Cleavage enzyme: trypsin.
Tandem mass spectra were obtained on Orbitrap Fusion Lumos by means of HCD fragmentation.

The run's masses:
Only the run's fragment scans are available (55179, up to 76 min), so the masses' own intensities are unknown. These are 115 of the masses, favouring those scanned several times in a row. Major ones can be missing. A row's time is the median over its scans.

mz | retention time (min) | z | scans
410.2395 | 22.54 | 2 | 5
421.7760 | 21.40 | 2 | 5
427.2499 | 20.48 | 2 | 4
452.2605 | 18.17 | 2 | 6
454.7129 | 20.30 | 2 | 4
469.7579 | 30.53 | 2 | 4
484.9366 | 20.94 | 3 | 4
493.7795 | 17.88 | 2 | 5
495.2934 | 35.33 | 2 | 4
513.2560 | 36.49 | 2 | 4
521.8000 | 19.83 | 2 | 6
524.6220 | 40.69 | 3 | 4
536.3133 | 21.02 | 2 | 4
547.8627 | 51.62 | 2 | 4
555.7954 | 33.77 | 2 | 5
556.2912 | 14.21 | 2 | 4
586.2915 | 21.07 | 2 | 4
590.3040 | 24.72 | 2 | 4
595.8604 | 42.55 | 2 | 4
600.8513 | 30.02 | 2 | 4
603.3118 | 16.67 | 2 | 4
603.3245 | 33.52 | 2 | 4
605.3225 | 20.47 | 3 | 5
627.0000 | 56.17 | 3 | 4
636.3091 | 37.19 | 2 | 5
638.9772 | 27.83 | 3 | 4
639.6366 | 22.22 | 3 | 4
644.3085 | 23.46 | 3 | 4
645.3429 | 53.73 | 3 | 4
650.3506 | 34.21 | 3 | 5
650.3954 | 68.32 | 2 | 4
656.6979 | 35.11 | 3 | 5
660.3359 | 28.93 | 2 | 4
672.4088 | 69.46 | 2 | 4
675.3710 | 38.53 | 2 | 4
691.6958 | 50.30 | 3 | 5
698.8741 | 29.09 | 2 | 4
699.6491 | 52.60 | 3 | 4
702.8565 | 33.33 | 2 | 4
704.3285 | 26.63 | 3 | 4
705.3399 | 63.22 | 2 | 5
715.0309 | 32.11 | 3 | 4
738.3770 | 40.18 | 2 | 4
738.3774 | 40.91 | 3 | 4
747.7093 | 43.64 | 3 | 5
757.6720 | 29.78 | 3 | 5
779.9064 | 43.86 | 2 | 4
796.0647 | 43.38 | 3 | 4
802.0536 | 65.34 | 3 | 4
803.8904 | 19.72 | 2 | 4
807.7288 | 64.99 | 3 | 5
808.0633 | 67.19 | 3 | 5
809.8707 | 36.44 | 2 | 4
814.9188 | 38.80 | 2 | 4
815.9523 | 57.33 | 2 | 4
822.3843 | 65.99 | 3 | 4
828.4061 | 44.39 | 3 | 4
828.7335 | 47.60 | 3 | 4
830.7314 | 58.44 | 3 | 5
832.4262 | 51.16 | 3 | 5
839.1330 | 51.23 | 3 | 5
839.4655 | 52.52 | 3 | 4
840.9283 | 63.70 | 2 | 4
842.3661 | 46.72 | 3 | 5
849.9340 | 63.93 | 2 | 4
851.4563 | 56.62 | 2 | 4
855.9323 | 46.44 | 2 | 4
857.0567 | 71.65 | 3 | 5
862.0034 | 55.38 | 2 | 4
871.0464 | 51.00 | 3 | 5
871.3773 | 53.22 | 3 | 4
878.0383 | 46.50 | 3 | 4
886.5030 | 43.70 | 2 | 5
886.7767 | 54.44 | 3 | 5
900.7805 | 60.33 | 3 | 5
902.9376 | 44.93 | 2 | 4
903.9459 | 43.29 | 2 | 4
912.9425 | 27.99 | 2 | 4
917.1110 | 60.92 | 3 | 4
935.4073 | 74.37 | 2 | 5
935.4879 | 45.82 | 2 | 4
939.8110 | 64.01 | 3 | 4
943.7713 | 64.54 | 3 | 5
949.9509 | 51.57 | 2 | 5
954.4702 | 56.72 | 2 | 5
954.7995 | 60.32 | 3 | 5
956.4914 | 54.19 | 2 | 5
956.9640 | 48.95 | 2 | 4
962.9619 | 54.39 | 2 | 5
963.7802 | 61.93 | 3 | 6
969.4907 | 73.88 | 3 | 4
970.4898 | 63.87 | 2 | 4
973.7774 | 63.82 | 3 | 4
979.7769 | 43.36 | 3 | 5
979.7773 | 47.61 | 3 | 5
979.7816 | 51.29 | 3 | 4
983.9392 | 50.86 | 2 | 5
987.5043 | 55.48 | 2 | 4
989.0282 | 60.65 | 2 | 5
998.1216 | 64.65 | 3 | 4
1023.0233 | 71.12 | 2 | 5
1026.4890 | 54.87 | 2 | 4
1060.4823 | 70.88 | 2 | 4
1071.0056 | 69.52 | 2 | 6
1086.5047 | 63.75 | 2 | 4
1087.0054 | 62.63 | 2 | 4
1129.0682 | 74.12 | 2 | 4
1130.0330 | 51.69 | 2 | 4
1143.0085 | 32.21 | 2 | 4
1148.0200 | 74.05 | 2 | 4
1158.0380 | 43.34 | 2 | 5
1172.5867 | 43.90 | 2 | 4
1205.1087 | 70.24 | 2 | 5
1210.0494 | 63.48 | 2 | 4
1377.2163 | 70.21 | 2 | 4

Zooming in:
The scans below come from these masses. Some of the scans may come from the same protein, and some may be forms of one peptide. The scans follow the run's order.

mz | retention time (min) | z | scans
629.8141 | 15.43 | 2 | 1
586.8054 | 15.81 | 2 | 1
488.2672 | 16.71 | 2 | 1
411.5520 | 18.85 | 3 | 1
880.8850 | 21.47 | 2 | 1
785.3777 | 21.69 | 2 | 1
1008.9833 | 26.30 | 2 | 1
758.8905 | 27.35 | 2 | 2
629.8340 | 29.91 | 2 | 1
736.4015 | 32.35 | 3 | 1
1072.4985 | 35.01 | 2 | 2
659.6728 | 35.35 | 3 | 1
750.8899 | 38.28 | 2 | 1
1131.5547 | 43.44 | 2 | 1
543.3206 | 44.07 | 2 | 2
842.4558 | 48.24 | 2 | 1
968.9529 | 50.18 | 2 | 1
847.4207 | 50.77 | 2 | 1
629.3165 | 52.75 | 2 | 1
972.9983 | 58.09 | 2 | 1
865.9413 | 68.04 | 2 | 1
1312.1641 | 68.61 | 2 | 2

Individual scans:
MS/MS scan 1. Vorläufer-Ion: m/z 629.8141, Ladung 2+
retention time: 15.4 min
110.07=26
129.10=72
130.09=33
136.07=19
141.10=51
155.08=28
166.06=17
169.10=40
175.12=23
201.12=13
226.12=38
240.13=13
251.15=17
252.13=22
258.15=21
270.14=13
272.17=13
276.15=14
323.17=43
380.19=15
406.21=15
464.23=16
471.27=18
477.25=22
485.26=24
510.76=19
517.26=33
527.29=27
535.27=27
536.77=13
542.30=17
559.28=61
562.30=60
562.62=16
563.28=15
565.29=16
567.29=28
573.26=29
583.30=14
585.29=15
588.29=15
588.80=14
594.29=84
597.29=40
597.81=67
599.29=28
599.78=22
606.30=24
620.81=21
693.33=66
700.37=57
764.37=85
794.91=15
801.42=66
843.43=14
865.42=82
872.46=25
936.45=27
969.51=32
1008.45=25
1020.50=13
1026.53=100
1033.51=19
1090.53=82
Candidates:
1. APGPATASAAAAM[+15.9949]R (99%)
Assigned peaks: 141.10 a2, 169.10 b2, 175.12 y1, 226.12 b3, 270.14 internal PAT, 323.17 b4, 464.23 y4, 471.27 y5-CH4SO, 477.25 b6-H2O, 485.26 y11-CH4SO++, 517.26 y11++, 535.27 y5, 536.77 y12-H2O++, 542.30 y6-CH4SO, 562.30 y13-CH4SO++, 585.29 y13-H2O++, 594.29 y13++, 597.81 prec-CH4SO++, 606.30 y6, 620.81 prec-H2O++, 693.33 y7, 700.37 y8-CH4SO, 764.37 y8, 801.42 y9-CH4SO, 865.42 y9, 872.46 y10-CH4SO, 936.45 y10, 969.51 y11-CH4SO, 1026.53 y12-CH4SO, 1033.51 y11, 1090.53 y12

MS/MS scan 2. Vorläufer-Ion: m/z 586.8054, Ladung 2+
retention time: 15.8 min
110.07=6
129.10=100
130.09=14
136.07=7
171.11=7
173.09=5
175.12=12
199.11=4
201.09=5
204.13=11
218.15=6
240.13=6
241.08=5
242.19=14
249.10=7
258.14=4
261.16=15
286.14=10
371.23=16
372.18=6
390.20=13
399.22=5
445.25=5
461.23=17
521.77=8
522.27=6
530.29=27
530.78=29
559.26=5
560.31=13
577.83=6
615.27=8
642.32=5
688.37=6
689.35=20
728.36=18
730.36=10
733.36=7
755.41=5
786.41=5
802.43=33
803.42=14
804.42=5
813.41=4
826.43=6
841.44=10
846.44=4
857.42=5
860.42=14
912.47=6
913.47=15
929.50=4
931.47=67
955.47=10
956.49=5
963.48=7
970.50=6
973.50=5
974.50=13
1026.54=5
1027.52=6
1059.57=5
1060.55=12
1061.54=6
Candidates:
1. [+26.0157]-TASTNNIAQAR (35%)
Assigned peaks: 171.11 a2, 175.12 y1, 199.11 b2, 258.14 a3, 286.14 b3, 445.25 y4, 615.27 b6, 728.36 b7, 786.41 y7, 956.49 y9-H2O, 974.50 y9, 1027.52 y10-H2O

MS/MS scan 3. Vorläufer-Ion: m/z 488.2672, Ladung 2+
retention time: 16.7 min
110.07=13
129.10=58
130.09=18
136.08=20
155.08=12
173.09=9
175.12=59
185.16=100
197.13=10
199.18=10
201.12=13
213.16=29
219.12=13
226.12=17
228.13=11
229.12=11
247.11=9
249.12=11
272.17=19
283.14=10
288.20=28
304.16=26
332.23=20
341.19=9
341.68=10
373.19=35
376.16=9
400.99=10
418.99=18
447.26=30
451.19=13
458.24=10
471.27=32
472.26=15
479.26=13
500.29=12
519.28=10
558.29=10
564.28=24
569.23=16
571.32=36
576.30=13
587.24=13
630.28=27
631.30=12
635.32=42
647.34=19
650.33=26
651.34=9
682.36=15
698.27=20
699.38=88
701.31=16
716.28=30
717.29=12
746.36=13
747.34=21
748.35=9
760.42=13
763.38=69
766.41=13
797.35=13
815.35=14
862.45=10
Candidates:
1. LVQALM[+15.9949]ER (99%)
Assigned peaks: 175.12 y1, 185.16 a2, 213.16 b2, 304.16 y2, 373.19 y6-H2O++, 451.19 y3, 479.26 prec-H2O++, 500.29 y4-CH4SO, 564.28 y4, 571.32 y5-CH4SO, 635.32 y5, 699.38 y6-CH4SO, 746.36 y6-NH3, 763.38 y6, 862.45 y7

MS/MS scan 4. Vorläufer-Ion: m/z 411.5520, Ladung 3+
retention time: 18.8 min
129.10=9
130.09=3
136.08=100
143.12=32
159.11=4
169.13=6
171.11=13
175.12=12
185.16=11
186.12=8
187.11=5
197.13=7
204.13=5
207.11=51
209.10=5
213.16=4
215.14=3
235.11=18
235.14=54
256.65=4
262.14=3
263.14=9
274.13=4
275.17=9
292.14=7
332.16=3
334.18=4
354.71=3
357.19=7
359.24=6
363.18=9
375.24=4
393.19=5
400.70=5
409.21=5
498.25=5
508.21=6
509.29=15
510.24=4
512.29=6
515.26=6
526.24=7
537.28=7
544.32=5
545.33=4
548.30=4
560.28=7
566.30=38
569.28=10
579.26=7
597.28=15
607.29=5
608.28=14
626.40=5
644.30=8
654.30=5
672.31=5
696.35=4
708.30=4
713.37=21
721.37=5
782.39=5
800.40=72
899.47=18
Candidates:
1. VAYVSFGPHAGK (99%)
Assigned peaks: 129.10 y1-H2O, 130.09 y1-NH3, 136.08 imm Y, 143.12 a2, 171.11 b2, 186.12 y2-H2O, 187.11 y2-NH3, 204.13 y2, 207.11 internal AY-CO, 209.10 internal HA, 235.11 internal AY, 235.14 internal YV-CO, 263.14 internal YV, 275.17 y3, 292.14 internal GPH, 334.18 b3, 357.19 y7++, 363.18 internal GPHA, 400.70 y8++, 515.26 b10++, 566.30 y6, 696.35 y7-NH3, 713.37 y7, 782.39 y8-H2O, 800.40 y8, 899.47 y9

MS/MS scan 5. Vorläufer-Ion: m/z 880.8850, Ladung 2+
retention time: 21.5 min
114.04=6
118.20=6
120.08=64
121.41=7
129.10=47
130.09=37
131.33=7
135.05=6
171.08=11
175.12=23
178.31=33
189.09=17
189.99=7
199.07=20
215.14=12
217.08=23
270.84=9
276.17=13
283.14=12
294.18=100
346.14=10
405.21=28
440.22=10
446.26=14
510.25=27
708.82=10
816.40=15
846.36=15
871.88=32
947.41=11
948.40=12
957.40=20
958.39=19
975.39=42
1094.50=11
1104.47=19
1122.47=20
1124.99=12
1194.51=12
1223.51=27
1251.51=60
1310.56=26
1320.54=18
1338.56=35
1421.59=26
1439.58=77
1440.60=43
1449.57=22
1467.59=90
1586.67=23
Candidates:
1. ESQSEREEFESEFK (99%)
Assigned peaks: 120.08 imm F, 129.10 y1-H2O, 130.09 y1-NH3, 189.09 a2, 199.07 b2-H2O, 217.08 b2, 276.17 y2-H2O, 294.18 y2, 405.21 y3-H2O, 510.25 y4, 708.82 y11++, 846.36 b7, 871.88 prec-H2O++, 947.41 a8, 957.40 b8-H2O, 958.39 b8-NH3, 975.39 b8, 1104.47 b9-H2O, 1122.47 b9, 1223.51 a10, 1251.51 b10, 1320.54 b11-H2O, 1338.56 b11, 1439.58 a12, 1449.57 b12-H2O, 1467.59 b12

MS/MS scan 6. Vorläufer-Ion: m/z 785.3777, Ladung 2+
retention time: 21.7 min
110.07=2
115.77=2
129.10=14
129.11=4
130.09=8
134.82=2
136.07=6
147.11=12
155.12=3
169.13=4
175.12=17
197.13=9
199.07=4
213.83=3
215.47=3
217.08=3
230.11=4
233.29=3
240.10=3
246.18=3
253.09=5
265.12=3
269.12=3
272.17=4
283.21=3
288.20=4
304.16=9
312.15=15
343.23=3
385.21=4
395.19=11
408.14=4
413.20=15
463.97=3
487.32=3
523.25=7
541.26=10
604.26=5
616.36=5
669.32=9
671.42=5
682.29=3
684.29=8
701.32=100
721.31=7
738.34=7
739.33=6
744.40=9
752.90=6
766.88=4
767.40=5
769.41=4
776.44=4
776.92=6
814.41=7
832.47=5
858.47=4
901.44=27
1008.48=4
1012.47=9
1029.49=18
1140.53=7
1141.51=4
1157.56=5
Candidates:
1. [+26.0157]-LGDTQQSIPGNEER (90%)
Assigned peaks: 169.13 a2, 175.12 y1, 197.13 b2, 230.11 internal TQ, 269.12 internal PGN, 304.16 y2, 312.15 b3, 385.21 a4, 395.19 b4-H2O, 413.20 b4, 523.25 b5-H2O, 541.26 b5, 604.26 y5, 669.32 b6, 684.29 y6-NH3, 701.32 y6, 738.34 b7-H2O, 739.33 b7-NH3, 814.41 y7, 901.44 y8, 1012.47 y9-NH3, 1029.49 y9, 1140.53 y10-NH3, 1157.56 y10

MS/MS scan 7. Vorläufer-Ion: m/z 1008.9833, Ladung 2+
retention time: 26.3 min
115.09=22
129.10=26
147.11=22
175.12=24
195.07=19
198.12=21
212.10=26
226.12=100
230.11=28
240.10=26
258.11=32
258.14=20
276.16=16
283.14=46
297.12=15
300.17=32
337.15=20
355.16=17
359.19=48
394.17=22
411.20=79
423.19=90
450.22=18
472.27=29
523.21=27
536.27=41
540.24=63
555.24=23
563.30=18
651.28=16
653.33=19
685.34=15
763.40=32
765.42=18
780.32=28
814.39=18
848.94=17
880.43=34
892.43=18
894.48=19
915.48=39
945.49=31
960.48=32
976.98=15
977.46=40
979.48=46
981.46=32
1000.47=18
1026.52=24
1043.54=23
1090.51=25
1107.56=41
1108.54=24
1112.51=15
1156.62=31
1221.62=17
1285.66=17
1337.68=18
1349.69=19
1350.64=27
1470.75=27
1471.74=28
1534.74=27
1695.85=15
Candidates:
1. QEPQGQEIQSENLIM[+15.9949]EK (99%)
Assigned peaks: 129.10 y1-H2O, 147.11 y1, 230.11 a2, 240.10 b2-H2O, 258.11 b2, 258.14 y2-H2O, 276.16 y2, 283.14 internal PQG, 337.15 b3-H2O, 355.16 b3, 359.19 y3-CH4SO, 411.20 internal PQGQ, 423.19 y3, 472.27 y4-CH4SO, 523.21 b5-NH3, 536.27 y4, 540.24 b5, 653.33 internal PQGQEI, 763.40 y6, 780.32 b7-NH3, 880.43 y15++, 915.48 y8-CH4SO, 976.98 prec-CH4SO++, 979.48 y8, 1000.47 prec-NH3++, 1043.54 y9-CH4SO, 1090.51 y9-NH3, 1156.62 y10-CH4SO, 1285.66 y11-CH4SO, 1534.74 y13, 1695.85 y15-CH4SO

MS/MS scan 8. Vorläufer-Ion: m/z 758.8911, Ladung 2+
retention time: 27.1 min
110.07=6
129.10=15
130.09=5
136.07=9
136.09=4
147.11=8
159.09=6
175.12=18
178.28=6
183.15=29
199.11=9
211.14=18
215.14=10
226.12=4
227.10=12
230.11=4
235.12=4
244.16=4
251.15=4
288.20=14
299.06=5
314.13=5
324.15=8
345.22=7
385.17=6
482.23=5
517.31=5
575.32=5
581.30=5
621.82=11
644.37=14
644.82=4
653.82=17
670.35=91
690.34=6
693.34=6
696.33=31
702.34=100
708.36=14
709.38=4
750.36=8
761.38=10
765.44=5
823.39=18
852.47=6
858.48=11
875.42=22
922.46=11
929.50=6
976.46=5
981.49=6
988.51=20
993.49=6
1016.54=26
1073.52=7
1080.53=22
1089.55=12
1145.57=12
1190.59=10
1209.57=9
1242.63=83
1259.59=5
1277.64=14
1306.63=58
Candidates:
1. IPPESAVDTM[+15.9949]LTAR (99%)
Assigned peaks: 175.12 y1, 183.15 a2, 211.14 b2, 314.13 internal PES, 324.15 internal PPE, 581.30 internal PPESAV, 621.82 y12-CH4SO++, 644.37 y6-CH4SO, 644.82 y12-H2O++, 653.82 y12++, 670.35 y13-CH4SO++, 693.34 y13-H2O++, 702.34 y13++, 708.36 y6, 823.39 y7, 922.46 y8, 929.50 y9-CH4SO, 993.49 b10-CH4SO, 1016.54 y10-CH4SO, 1080.53 y10, 1209.57 y11, 1242.63 y12-CH4SO, 1306.63 y12

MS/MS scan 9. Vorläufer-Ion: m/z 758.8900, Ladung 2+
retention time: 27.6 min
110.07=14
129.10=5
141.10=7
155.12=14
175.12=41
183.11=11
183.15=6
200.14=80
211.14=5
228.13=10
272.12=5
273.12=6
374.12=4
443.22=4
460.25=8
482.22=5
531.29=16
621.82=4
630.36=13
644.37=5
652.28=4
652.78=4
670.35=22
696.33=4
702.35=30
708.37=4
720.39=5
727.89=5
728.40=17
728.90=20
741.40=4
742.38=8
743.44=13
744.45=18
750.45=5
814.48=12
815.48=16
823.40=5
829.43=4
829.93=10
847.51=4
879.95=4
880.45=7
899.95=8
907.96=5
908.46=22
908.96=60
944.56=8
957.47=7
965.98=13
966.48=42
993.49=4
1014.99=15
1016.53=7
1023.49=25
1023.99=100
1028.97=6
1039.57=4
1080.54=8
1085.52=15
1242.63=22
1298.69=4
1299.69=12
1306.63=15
The same precursor as scan 8. Shared peaks include scan 8's b2, y1, y6, y7, y10, y12 and y13++.
Candidates:
1. IPPESAVDTM[+15.9949]LTAR (90%)
Assigned peaks: 175.12 y1, 183.15 a2, 211.14 b2, 644.37 y6-CH4SO, 670.35 y13-CH4SO++, 702.35 y13++, 708.37 y6, 823.40 y7, 993.49 y9, 1080.54 y10, 1242.63 y12-CH4SO, 1306.63 y12
Further peaks fit a co-eluting peptide: NIDDGTSDRPYSHALVAGIDR (3+, m/z 758.04): 228.13 b2, 460.25 y4, 531.29 y5, 630.36 y6, 743.44 y7, 814.48 y8, 1298.69 y12

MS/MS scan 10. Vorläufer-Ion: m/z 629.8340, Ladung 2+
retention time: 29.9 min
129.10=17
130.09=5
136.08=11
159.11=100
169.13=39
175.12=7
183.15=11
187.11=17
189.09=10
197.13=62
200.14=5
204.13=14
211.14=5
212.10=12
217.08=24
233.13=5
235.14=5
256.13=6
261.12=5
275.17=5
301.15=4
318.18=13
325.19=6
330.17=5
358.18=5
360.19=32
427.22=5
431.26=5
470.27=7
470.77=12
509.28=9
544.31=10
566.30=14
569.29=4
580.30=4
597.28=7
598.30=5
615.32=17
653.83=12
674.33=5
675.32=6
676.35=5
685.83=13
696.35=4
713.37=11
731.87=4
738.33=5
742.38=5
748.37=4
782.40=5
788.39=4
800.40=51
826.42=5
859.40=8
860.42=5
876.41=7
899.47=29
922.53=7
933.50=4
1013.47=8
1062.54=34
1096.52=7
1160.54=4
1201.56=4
Against scan 4, the neutral mass is about 26.02 Da heavier. Recurring here: that scan's y2, y3, y6, y7, y8 and y9. Moved by the same mass: scan 4's b2 to 197.13, b3 to 360.19.
Candidates:
1. [+26.0157]-VAYVSFGPHAGK (75%)
Assigned peaks: 129.10 y1-H2O, 130.09 y1-NH3, 136.08 imm Y, 169.13 a2, 187.11 y2-NH3, 197.13 b2, 204.13 y2, 275.17 y3, 360.19 b3, 509.28 y5, 566.30 y6, 696.35 y7-NH3, 713.37 y7, 782.40 y8-H2O, 800.40 y8, 899.47 y9, 1062.54 y10

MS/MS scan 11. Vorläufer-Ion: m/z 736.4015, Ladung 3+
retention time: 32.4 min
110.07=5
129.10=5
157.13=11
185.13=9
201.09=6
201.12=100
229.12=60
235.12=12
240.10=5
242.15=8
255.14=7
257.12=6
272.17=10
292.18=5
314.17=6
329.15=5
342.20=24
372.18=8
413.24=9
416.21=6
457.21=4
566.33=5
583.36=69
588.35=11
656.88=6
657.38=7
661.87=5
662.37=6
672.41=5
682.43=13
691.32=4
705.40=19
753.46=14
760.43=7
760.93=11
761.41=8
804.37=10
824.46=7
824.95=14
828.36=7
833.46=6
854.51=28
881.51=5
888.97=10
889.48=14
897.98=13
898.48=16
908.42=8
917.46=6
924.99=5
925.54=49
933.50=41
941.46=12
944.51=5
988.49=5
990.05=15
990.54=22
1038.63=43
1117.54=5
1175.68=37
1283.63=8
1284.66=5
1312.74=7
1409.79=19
Candidates:
1. DLLAEQQPHHLATAVPLTPR (99%)
Assigned peaks: 110.07 imm H, 157.13 internal LA-CO, 185.13 internal LA, 201.09 internal AE, 201.12 a2, 229.12 b2, 235.12 internal PH, 255.14 y2-NH3, 257.12 internal QQ, 272.17 y2, 292.18 y5++, 314.17 internal LAE, 329.15 internal AEQ, 342.20 b3, 372.18 internal PHH, 413.24 b4, 566.33 y5-NH3, 583.36 y5, 588.35 y11++, 656.88 y12++, 657.38 y12++ isotope, 682.43 y6, 705.40 y13++, 753.46 y7, 760.43 y14-H2O++, 760.93 y14-NH3++, 824.46 y15-H2O++, 824.95 y15-NH3++, 833.46 y15++, 854.51 y8, 888.97 y16-H2O++, 889.48 y16-NH3++, 897.98 y16++, 898.48 y16++ isotope, 924.99 y17-NH3++, 925.54 y9, 933.50 y17++, 990.05 y18++, 1038.63 y10, 1175.68 y11, 1312.74 y12, 1409.79 y13

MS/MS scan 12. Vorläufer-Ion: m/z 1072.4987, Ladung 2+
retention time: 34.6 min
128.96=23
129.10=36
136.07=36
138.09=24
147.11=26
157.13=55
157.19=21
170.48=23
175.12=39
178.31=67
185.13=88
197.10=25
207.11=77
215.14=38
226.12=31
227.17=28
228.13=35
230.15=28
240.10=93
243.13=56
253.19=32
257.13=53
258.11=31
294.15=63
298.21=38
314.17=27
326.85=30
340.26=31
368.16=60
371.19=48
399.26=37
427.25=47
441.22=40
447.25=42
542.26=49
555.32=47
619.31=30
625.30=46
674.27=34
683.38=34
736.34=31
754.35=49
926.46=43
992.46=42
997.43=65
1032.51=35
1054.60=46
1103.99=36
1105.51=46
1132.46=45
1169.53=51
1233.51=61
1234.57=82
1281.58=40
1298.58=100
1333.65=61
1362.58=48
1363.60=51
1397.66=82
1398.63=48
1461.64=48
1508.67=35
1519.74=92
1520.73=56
Candidates:
1. LALEQQVETANEEM[+15.9949]TFM[+15.9949]K (99%)
Assigned peaks: 129.10 y1-H2O, 147.11 y1, 157.13 a2, 185.13 b2, 230.15 y2-CH4SO, 294.15 y2, 298.21 b3, 314.17 internal ALE, 371.19 internal LEQ, 427.25 b4, 441.22 y3, 542.26 y4, 555.32 b5, 625.30 y5-CH4SO, 683.38 b6, 754.35 y6-CH4SO, 997.43 y8-CH4SO, 1132.46 y9, 1233.51 y10, 1362.58 y11, 1363.60 y11 isotope, 1461.64 y12

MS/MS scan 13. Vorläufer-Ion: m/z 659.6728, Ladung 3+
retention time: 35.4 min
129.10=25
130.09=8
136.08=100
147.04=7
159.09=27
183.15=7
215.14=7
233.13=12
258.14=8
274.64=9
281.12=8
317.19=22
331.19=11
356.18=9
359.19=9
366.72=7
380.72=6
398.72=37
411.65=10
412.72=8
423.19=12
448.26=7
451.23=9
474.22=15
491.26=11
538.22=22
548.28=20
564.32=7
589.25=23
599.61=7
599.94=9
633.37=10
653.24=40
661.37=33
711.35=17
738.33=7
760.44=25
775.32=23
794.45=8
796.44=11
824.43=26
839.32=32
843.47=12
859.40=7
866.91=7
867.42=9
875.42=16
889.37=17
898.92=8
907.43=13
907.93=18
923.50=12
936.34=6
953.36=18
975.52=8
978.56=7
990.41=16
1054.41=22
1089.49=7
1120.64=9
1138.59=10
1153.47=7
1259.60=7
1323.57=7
Candidates:
1. YQKAGLYSDVYKTTDPK (90%)
Assigned peaks: 129.10 y1-H2O, 130.09 y1-NH3, 136.08 imm Y, 274.64 b5++, 331.19 b6++, 359.19 y3, 412.72 b7++, 491.26 b4, 548.28 b5, 633.37 a6, 661.37 b6, 796.44 a7, 824.43 b7, 867.42 b15++, 907.43 b16-NH3++

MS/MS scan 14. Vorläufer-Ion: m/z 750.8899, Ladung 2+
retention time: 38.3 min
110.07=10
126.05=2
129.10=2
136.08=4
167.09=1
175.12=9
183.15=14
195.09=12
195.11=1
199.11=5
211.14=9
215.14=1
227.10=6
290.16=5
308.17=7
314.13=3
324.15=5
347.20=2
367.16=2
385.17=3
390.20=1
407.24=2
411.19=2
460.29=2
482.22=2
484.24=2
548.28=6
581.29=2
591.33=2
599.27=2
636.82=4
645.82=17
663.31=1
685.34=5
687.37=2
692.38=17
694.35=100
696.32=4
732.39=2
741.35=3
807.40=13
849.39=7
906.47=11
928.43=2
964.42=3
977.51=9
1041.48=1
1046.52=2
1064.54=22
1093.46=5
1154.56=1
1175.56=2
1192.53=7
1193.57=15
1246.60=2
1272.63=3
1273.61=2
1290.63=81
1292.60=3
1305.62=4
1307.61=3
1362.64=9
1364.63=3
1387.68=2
Relative to scan 9, the neutral mass is about 16.00 Da lighter. Shared peaks include scan 9's b2 and y1. Moved by the same mass: scan 9's y6 to 692.38, y7 to 807.40, y9 to 977.51, y10 to 1064.54, y12 to 1290.63.
Candidates:
1. IPPESAVDTMLTAR (99%)
Assigned peaks: 175.12 y1, 183.15 a2, 199.11 internal PE-CO, 211.14 b2, 215.14 internal LT, 227.10 internal PE, 314.13 internal PES, 324.15 internal PPE, 347.20 y3, 385.17 internal PESA, 411.19 internal PPES, 460.29 y4, 482.22 internal PPESA, 484.24 internal PESAV, 581.29 internal PPESAV, 591.33 y5, 599.27 internal PESAVD, 636.82 y12-H2O++, 645.82 y12++, 685.34 y13-H2O++, 692.38 y6, 694.35 y13++, 807.40 y7, 906.47 y8, 977.51 y9, 1041.48 b10, 1046.52 y10-H2O, 1064.54 y10, 1272.63 y12-H2O, 1273.61 y12-NH3, 1290.63 y12, 1387.68 y13
Further peaks fit a co-eluting peptide: HGIVEDWDLMER (2+, m/z 750.35): 195.09 b2, 308.17 b3, 407.24 b4, 548.28 y4, 663.31 y5, 849.39 y6, 964.42 y7, 1093.46 y8, 1192.53 y9, 1362.64 y11

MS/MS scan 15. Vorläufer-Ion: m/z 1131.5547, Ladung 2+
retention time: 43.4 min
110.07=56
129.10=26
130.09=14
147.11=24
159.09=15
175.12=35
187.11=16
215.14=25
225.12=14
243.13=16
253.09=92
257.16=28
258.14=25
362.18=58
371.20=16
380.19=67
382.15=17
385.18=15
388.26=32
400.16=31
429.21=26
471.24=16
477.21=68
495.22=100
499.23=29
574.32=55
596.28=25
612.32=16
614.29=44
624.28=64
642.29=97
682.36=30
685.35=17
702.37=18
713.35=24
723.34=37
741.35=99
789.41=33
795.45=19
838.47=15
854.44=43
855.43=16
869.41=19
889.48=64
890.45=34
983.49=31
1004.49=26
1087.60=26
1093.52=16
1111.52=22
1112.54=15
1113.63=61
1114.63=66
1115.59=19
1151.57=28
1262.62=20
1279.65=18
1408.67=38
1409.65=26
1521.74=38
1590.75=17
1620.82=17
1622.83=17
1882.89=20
Candidates:
1. EIHDFVLEQFNTSQGELQK (99%)
Assigned peaks: 110.07 imm H, 129.10 y1-H2O, 130.09 y1-NH3, 147.11 y1, 215.14 a2, 225.12 b2-H2O, 243.13 b2, 253.09 internal HD, 257.16 y2-H2O, 258.14 y2-NH3, 362.18 b3-H2O, 380.19 b3, 388.26 y3, 400.16 internal HDF, 477.21 b4-H2O, 495.22 b4, 499.23 internal HDFV, 574.32 y5, 614.29 a5, 624.28 b5-H2O, 642.29 b5, 685.35 y6-NH3, 702.37 y6, 713.35 a6, 723.34 b6-H2O, 741.35 b6, 789.41 y7, 854.44 b7, 890.45 y8, 983.49 b8, 1004.49 y9, 1093.52 b9-H2O, 1151.57 y10, 1262.62 y11-NH3, 1279.65 y11, 1408.67 y12, 1521.74 y13, 1620.82 y14, 1882.89 y16

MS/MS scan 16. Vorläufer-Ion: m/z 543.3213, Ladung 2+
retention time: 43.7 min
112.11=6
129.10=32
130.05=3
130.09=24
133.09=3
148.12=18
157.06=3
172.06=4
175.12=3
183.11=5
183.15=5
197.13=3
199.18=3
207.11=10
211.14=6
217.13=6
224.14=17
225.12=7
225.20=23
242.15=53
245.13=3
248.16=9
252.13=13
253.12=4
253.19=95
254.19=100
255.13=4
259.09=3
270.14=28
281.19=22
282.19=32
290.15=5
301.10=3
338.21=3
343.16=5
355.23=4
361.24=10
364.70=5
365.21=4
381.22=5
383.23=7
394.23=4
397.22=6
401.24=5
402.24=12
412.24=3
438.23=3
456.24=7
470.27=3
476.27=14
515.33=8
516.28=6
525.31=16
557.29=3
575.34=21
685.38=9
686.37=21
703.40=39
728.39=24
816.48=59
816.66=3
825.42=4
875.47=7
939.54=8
Candidates: unknown

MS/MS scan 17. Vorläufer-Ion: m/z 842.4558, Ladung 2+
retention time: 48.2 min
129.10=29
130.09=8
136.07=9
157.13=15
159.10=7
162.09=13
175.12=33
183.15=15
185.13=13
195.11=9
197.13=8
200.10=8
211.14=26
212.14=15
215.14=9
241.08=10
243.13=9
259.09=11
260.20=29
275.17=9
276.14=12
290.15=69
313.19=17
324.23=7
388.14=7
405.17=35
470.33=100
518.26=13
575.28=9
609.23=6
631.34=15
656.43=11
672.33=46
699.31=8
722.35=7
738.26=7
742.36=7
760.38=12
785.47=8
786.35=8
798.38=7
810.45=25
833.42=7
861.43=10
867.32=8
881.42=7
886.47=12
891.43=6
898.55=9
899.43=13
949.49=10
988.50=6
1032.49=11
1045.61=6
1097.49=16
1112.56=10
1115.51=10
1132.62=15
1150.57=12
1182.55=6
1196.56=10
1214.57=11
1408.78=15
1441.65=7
Candidates:
1. KM[+15.9949]FESFIESVPLLK (99%)
Assigned peaks: 129.10 y1-H2O, 130.09 y1-NH3, 212.14 b2-CH4SO, 260.20 y2, 276.14 b2, 324.23 internal PLL, 470.33 y4, 575.28 b5-CH4SO, 656.43 y6, 722.35 b6-CH4SO, 785.47 y7, 786.35 b6, 810.45 prec-CH4SO++, 881.42 b7-H2O, 898.55 y8, 899.43 b7, 1045.61 y9, 1097.49 b9-H2O, 1115.51 b9, 1150.57 b10-CH4SO, 1196.56 b10-H2O, 1214.57 b10, 1408.78 y12

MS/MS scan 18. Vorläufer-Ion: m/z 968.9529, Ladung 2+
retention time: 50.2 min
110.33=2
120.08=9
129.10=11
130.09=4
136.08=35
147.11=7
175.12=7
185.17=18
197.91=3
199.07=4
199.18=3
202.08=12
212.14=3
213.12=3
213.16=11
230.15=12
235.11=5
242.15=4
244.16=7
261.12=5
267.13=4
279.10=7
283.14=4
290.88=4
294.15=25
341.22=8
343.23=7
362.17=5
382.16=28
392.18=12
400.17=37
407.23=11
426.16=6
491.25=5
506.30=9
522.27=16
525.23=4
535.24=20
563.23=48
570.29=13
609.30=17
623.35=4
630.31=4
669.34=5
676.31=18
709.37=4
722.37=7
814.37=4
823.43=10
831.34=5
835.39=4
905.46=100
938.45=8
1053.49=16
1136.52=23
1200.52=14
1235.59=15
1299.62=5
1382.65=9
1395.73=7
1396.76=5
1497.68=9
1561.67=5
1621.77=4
Candidates:
1. VLYDFVM[+15.9949]DDTISPYSR (99%)
Assigned peaks: 120.08 imm F, 136.08 imm Y, 175.12 y1, 185.17 a2, 213.16 b2, 362.17 internal DFV, 392.18 internal LYD, 426.16 internal YDF, 491.25 b4, 522.27 y4, 525.23 internal YDFV, 609.30 y5, 722.37 y6, 823.43 y7, 938.45 y8, 1053.49 y9, 1136.52 y10-CH4SO, 1200.52 y10, 1235.59 y11-CH4SO, 1382.65 y12-CH4SO, 1497.68 y13-CH4SO, 1561.67 y13

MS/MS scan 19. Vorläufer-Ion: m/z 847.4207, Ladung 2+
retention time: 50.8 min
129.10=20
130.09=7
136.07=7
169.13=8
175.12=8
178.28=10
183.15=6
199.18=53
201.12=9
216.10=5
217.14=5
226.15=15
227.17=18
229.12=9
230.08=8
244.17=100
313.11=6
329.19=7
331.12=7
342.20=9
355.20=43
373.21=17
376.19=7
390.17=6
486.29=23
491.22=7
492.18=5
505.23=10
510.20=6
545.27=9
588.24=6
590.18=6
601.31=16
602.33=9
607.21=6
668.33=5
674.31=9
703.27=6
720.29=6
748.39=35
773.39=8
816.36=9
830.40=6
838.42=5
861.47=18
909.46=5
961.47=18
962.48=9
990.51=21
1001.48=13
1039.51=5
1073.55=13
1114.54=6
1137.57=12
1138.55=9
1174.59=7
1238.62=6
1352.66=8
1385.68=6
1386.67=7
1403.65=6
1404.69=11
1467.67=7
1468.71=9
Candidates:
1. LLDNTM[+15.9949]EIFDIEPK (99%)
Assigned peaks: 129.10 y1-H2O, 130.09 y1-NH3, 199.18 a2, 201.12 internal LD-CO, 216.10 internal NT, 226.15 y2-H2O, 227.17 b2, 229.12 internal LD, 230.08 internal DN, 244.17 y2, 313.11 internal DNT-H2O, 331.12 internal DNT, 342.20 b3, 355.20 y3-H2O, 373.21 y3, 376.19 internal IFD, 390.17 internal M[+15.9949]EI, 486.29 y4, 505.23 internal EIFD, 601.31 y5, 748.39 y6, 816.36 b7-NH3, 838.42 prec-H2O++, 861.47 y7, 990.51 y8, 1073.55 y9-CH4SO, 1137.57 y9, 1174.59 y10-CH4SO, 1352.66 y11, 1467.67 y12

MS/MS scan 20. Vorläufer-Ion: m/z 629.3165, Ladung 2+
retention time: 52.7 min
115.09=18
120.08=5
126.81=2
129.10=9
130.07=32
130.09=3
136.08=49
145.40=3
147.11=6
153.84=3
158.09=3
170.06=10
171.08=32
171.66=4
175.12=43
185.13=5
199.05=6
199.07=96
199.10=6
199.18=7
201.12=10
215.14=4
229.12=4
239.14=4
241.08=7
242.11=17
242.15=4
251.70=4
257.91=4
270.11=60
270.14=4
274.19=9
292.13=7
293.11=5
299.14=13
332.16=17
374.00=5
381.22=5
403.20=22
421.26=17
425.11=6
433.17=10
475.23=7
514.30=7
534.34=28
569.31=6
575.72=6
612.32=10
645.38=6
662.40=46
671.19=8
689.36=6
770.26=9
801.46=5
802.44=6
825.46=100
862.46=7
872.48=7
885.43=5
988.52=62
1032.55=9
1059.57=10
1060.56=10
Candidates:
1. [+26.0157]-DGAYYQLFVR (85%)
Assigned peaks: 120.08 imm F, 136.08 imm Y, 158.09 y1-NH3, 171.08 a2, 175.12 y1, 199.07 b2, 242.11 a3, 270.11 b3, 274.19 y2, 292.13 internal YQ, 421.26 y3, 433.17 b4, 534.34 y4, 645.38 y5-NH3, 662.40 y5, 825.46 y6, 988.52 y7, 1059.57 y8, 1060.56 y8 isotope

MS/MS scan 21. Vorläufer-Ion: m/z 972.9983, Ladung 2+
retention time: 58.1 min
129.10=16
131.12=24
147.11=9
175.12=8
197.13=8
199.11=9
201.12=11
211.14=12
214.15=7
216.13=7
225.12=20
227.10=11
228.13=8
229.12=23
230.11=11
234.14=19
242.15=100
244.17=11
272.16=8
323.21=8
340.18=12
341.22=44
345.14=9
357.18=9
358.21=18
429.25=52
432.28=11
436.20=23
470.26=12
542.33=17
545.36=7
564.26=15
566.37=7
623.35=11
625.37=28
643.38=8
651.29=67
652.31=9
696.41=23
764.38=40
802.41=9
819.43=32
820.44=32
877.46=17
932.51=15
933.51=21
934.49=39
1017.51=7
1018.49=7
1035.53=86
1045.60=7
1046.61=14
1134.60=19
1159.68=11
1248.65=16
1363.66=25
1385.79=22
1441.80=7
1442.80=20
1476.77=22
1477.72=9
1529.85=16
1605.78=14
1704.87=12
Candidates: unassigned

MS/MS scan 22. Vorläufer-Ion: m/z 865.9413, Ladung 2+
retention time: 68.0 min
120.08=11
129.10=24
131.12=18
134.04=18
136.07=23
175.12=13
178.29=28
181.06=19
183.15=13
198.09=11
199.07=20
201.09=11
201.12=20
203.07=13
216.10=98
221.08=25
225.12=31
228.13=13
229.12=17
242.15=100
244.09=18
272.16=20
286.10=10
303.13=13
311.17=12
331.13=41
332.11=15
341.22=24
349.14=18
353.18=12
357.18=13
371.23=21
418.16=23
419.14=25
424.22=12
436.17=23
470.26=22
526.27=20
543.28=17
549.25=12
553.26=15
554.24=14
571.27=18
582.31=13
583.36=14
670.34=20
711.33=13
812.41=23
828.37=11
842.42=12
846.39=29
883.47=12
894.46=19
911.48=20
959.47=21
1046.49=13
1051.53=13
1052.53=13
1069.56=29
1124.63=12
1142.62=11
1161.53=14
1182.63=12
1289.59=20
Candidates:
1. LQVELDNVTGLLSQSD (99%)
Assigned peaks: 134.04 y1, 198.09 internal SQ-H2O, 201.12 internal VT, 203.07 y2-H2O, 216.10 internal SQ, 221.08 y2, 225.12 b2-NH3, 228.13 internal QV, 229.12 internal VE, 242.15 b2, 272.16 internal TGL, 303.13 internal SQS, 331.13 y3-H2O, 332.11 y3-NH3, 341.22 b3, 349.14 y3, 357.18 internal QVE, 371.23 internal VTGL, 418.16 y4-H2O, 419.14 y4-NH3, 436.17 y4, 470.26 b4, 549.25 y5, 812.41 b7, 894.46 b8-NH3, 911.48 b8, 1051.53 b10-H2O, 1052.53 b10-NH3, 1069.56 b10, 1182.63 b11

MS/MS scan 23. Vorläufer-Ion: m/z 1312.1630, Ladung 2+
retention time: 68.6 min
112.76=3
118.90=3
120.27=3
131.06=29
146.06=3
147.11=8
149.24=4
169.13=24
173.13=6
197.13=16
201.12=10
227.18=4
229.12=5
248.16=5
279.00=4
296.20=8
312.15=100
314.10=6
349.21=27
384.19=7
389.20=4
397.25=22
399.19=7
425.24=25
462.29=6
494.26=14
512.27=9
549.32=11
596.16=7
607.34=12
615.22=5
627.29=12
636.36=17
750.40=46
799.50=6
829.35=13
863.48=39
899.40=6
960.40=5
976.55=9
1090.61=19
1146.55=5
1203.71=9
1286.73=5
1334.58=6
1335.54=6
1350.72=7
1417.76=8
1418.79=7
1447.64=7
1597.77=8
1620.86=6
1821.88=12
Candidates:
1. ISIPVDISDSDMM[+15.9949]LNIINSSITTK (85%)
2. ISIPVDISDSDM[+15.9949]MLNIINSSITTK (10%)
Too few site-determining ions to place the modification firmly.
Assigned peaks (best match): 147.11 y1, 173.13 a2, 201.12 b2, 248.16 y2, 296.20 b3-H2O, 312.15 internal PVD, 349.21 y3, 397.25 internal SIPV, 425.24 internal IPVD, 462.29 y4, 512.27 internal PVDIS, 549.32 y5, 607.34 b6-H2O, 627.29 internal PVDISD, 636.36 y6, 750.40 y7, 863.48 y8, 976.55 y9, 1090.61 y10, 1146.55 y21-H2O++, 1203.71 y11, 1286.73 y12-CH4SO, 1350.72 y12, 1417.76 y13-CH4SO, 1821.88 y17-CH4SO

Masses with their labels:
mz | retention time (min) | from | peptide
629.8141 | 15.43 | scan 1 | APGPATASAAAAM[+15.9949]R
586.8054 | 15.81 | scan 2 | [+26.0157]-TASTNNIAQAR (only a guess)
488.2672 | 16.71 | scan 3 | LVQALM[+15.9949]ER
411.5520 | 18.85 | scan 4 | VAYVSFGPHAGK
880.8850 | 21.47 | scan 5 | ESQSEREEFESEFK
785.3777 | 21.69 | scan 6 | [+26.0157]-LGDTQQSIPGNEER
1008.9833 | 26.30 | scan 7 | QEPQGQEIQSENLIM[+15.9949]EK
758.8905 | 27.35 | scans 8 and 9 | IPPESAVDTM[+15.9949]LTAR
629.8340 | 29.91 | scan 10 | [+26.0157]-VAYVSFGPHAGK (uncertain)
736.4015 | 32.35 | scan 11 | DLLAEQQPHHLATAVPLTPR
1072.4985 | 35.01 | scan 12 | LALEQQVETANEEM[+15.9949]TFM[+15.9949]K
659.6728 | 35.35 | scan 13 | YQKAGLYSDVYKTTDPK
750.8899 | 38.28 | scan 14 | IPPESAVDTMLTAR
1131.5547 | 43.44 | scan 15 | EIHDFVLEQFNTSQGELQK
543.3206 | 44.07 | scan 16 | unlabelled
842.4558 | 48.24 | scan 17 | KM[+15.9949]FESFIESVPLLK
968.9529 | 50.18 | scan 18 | VLYDFVM[+15.9949]DDTISPYSR
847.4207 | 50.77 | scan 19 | LLDNTM[+15.9949]EIFDIEPK
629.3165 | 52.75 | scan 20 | [+26.0157]-DGAYYQLFVR
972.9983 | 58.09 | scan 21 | unlabelled
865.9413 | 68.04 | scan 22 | LQVELDNVTGLLSQSD
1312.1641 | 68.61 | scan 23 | ISIPVDISDSDMM[+15.9949]LNIINSSITTK (site uncertain)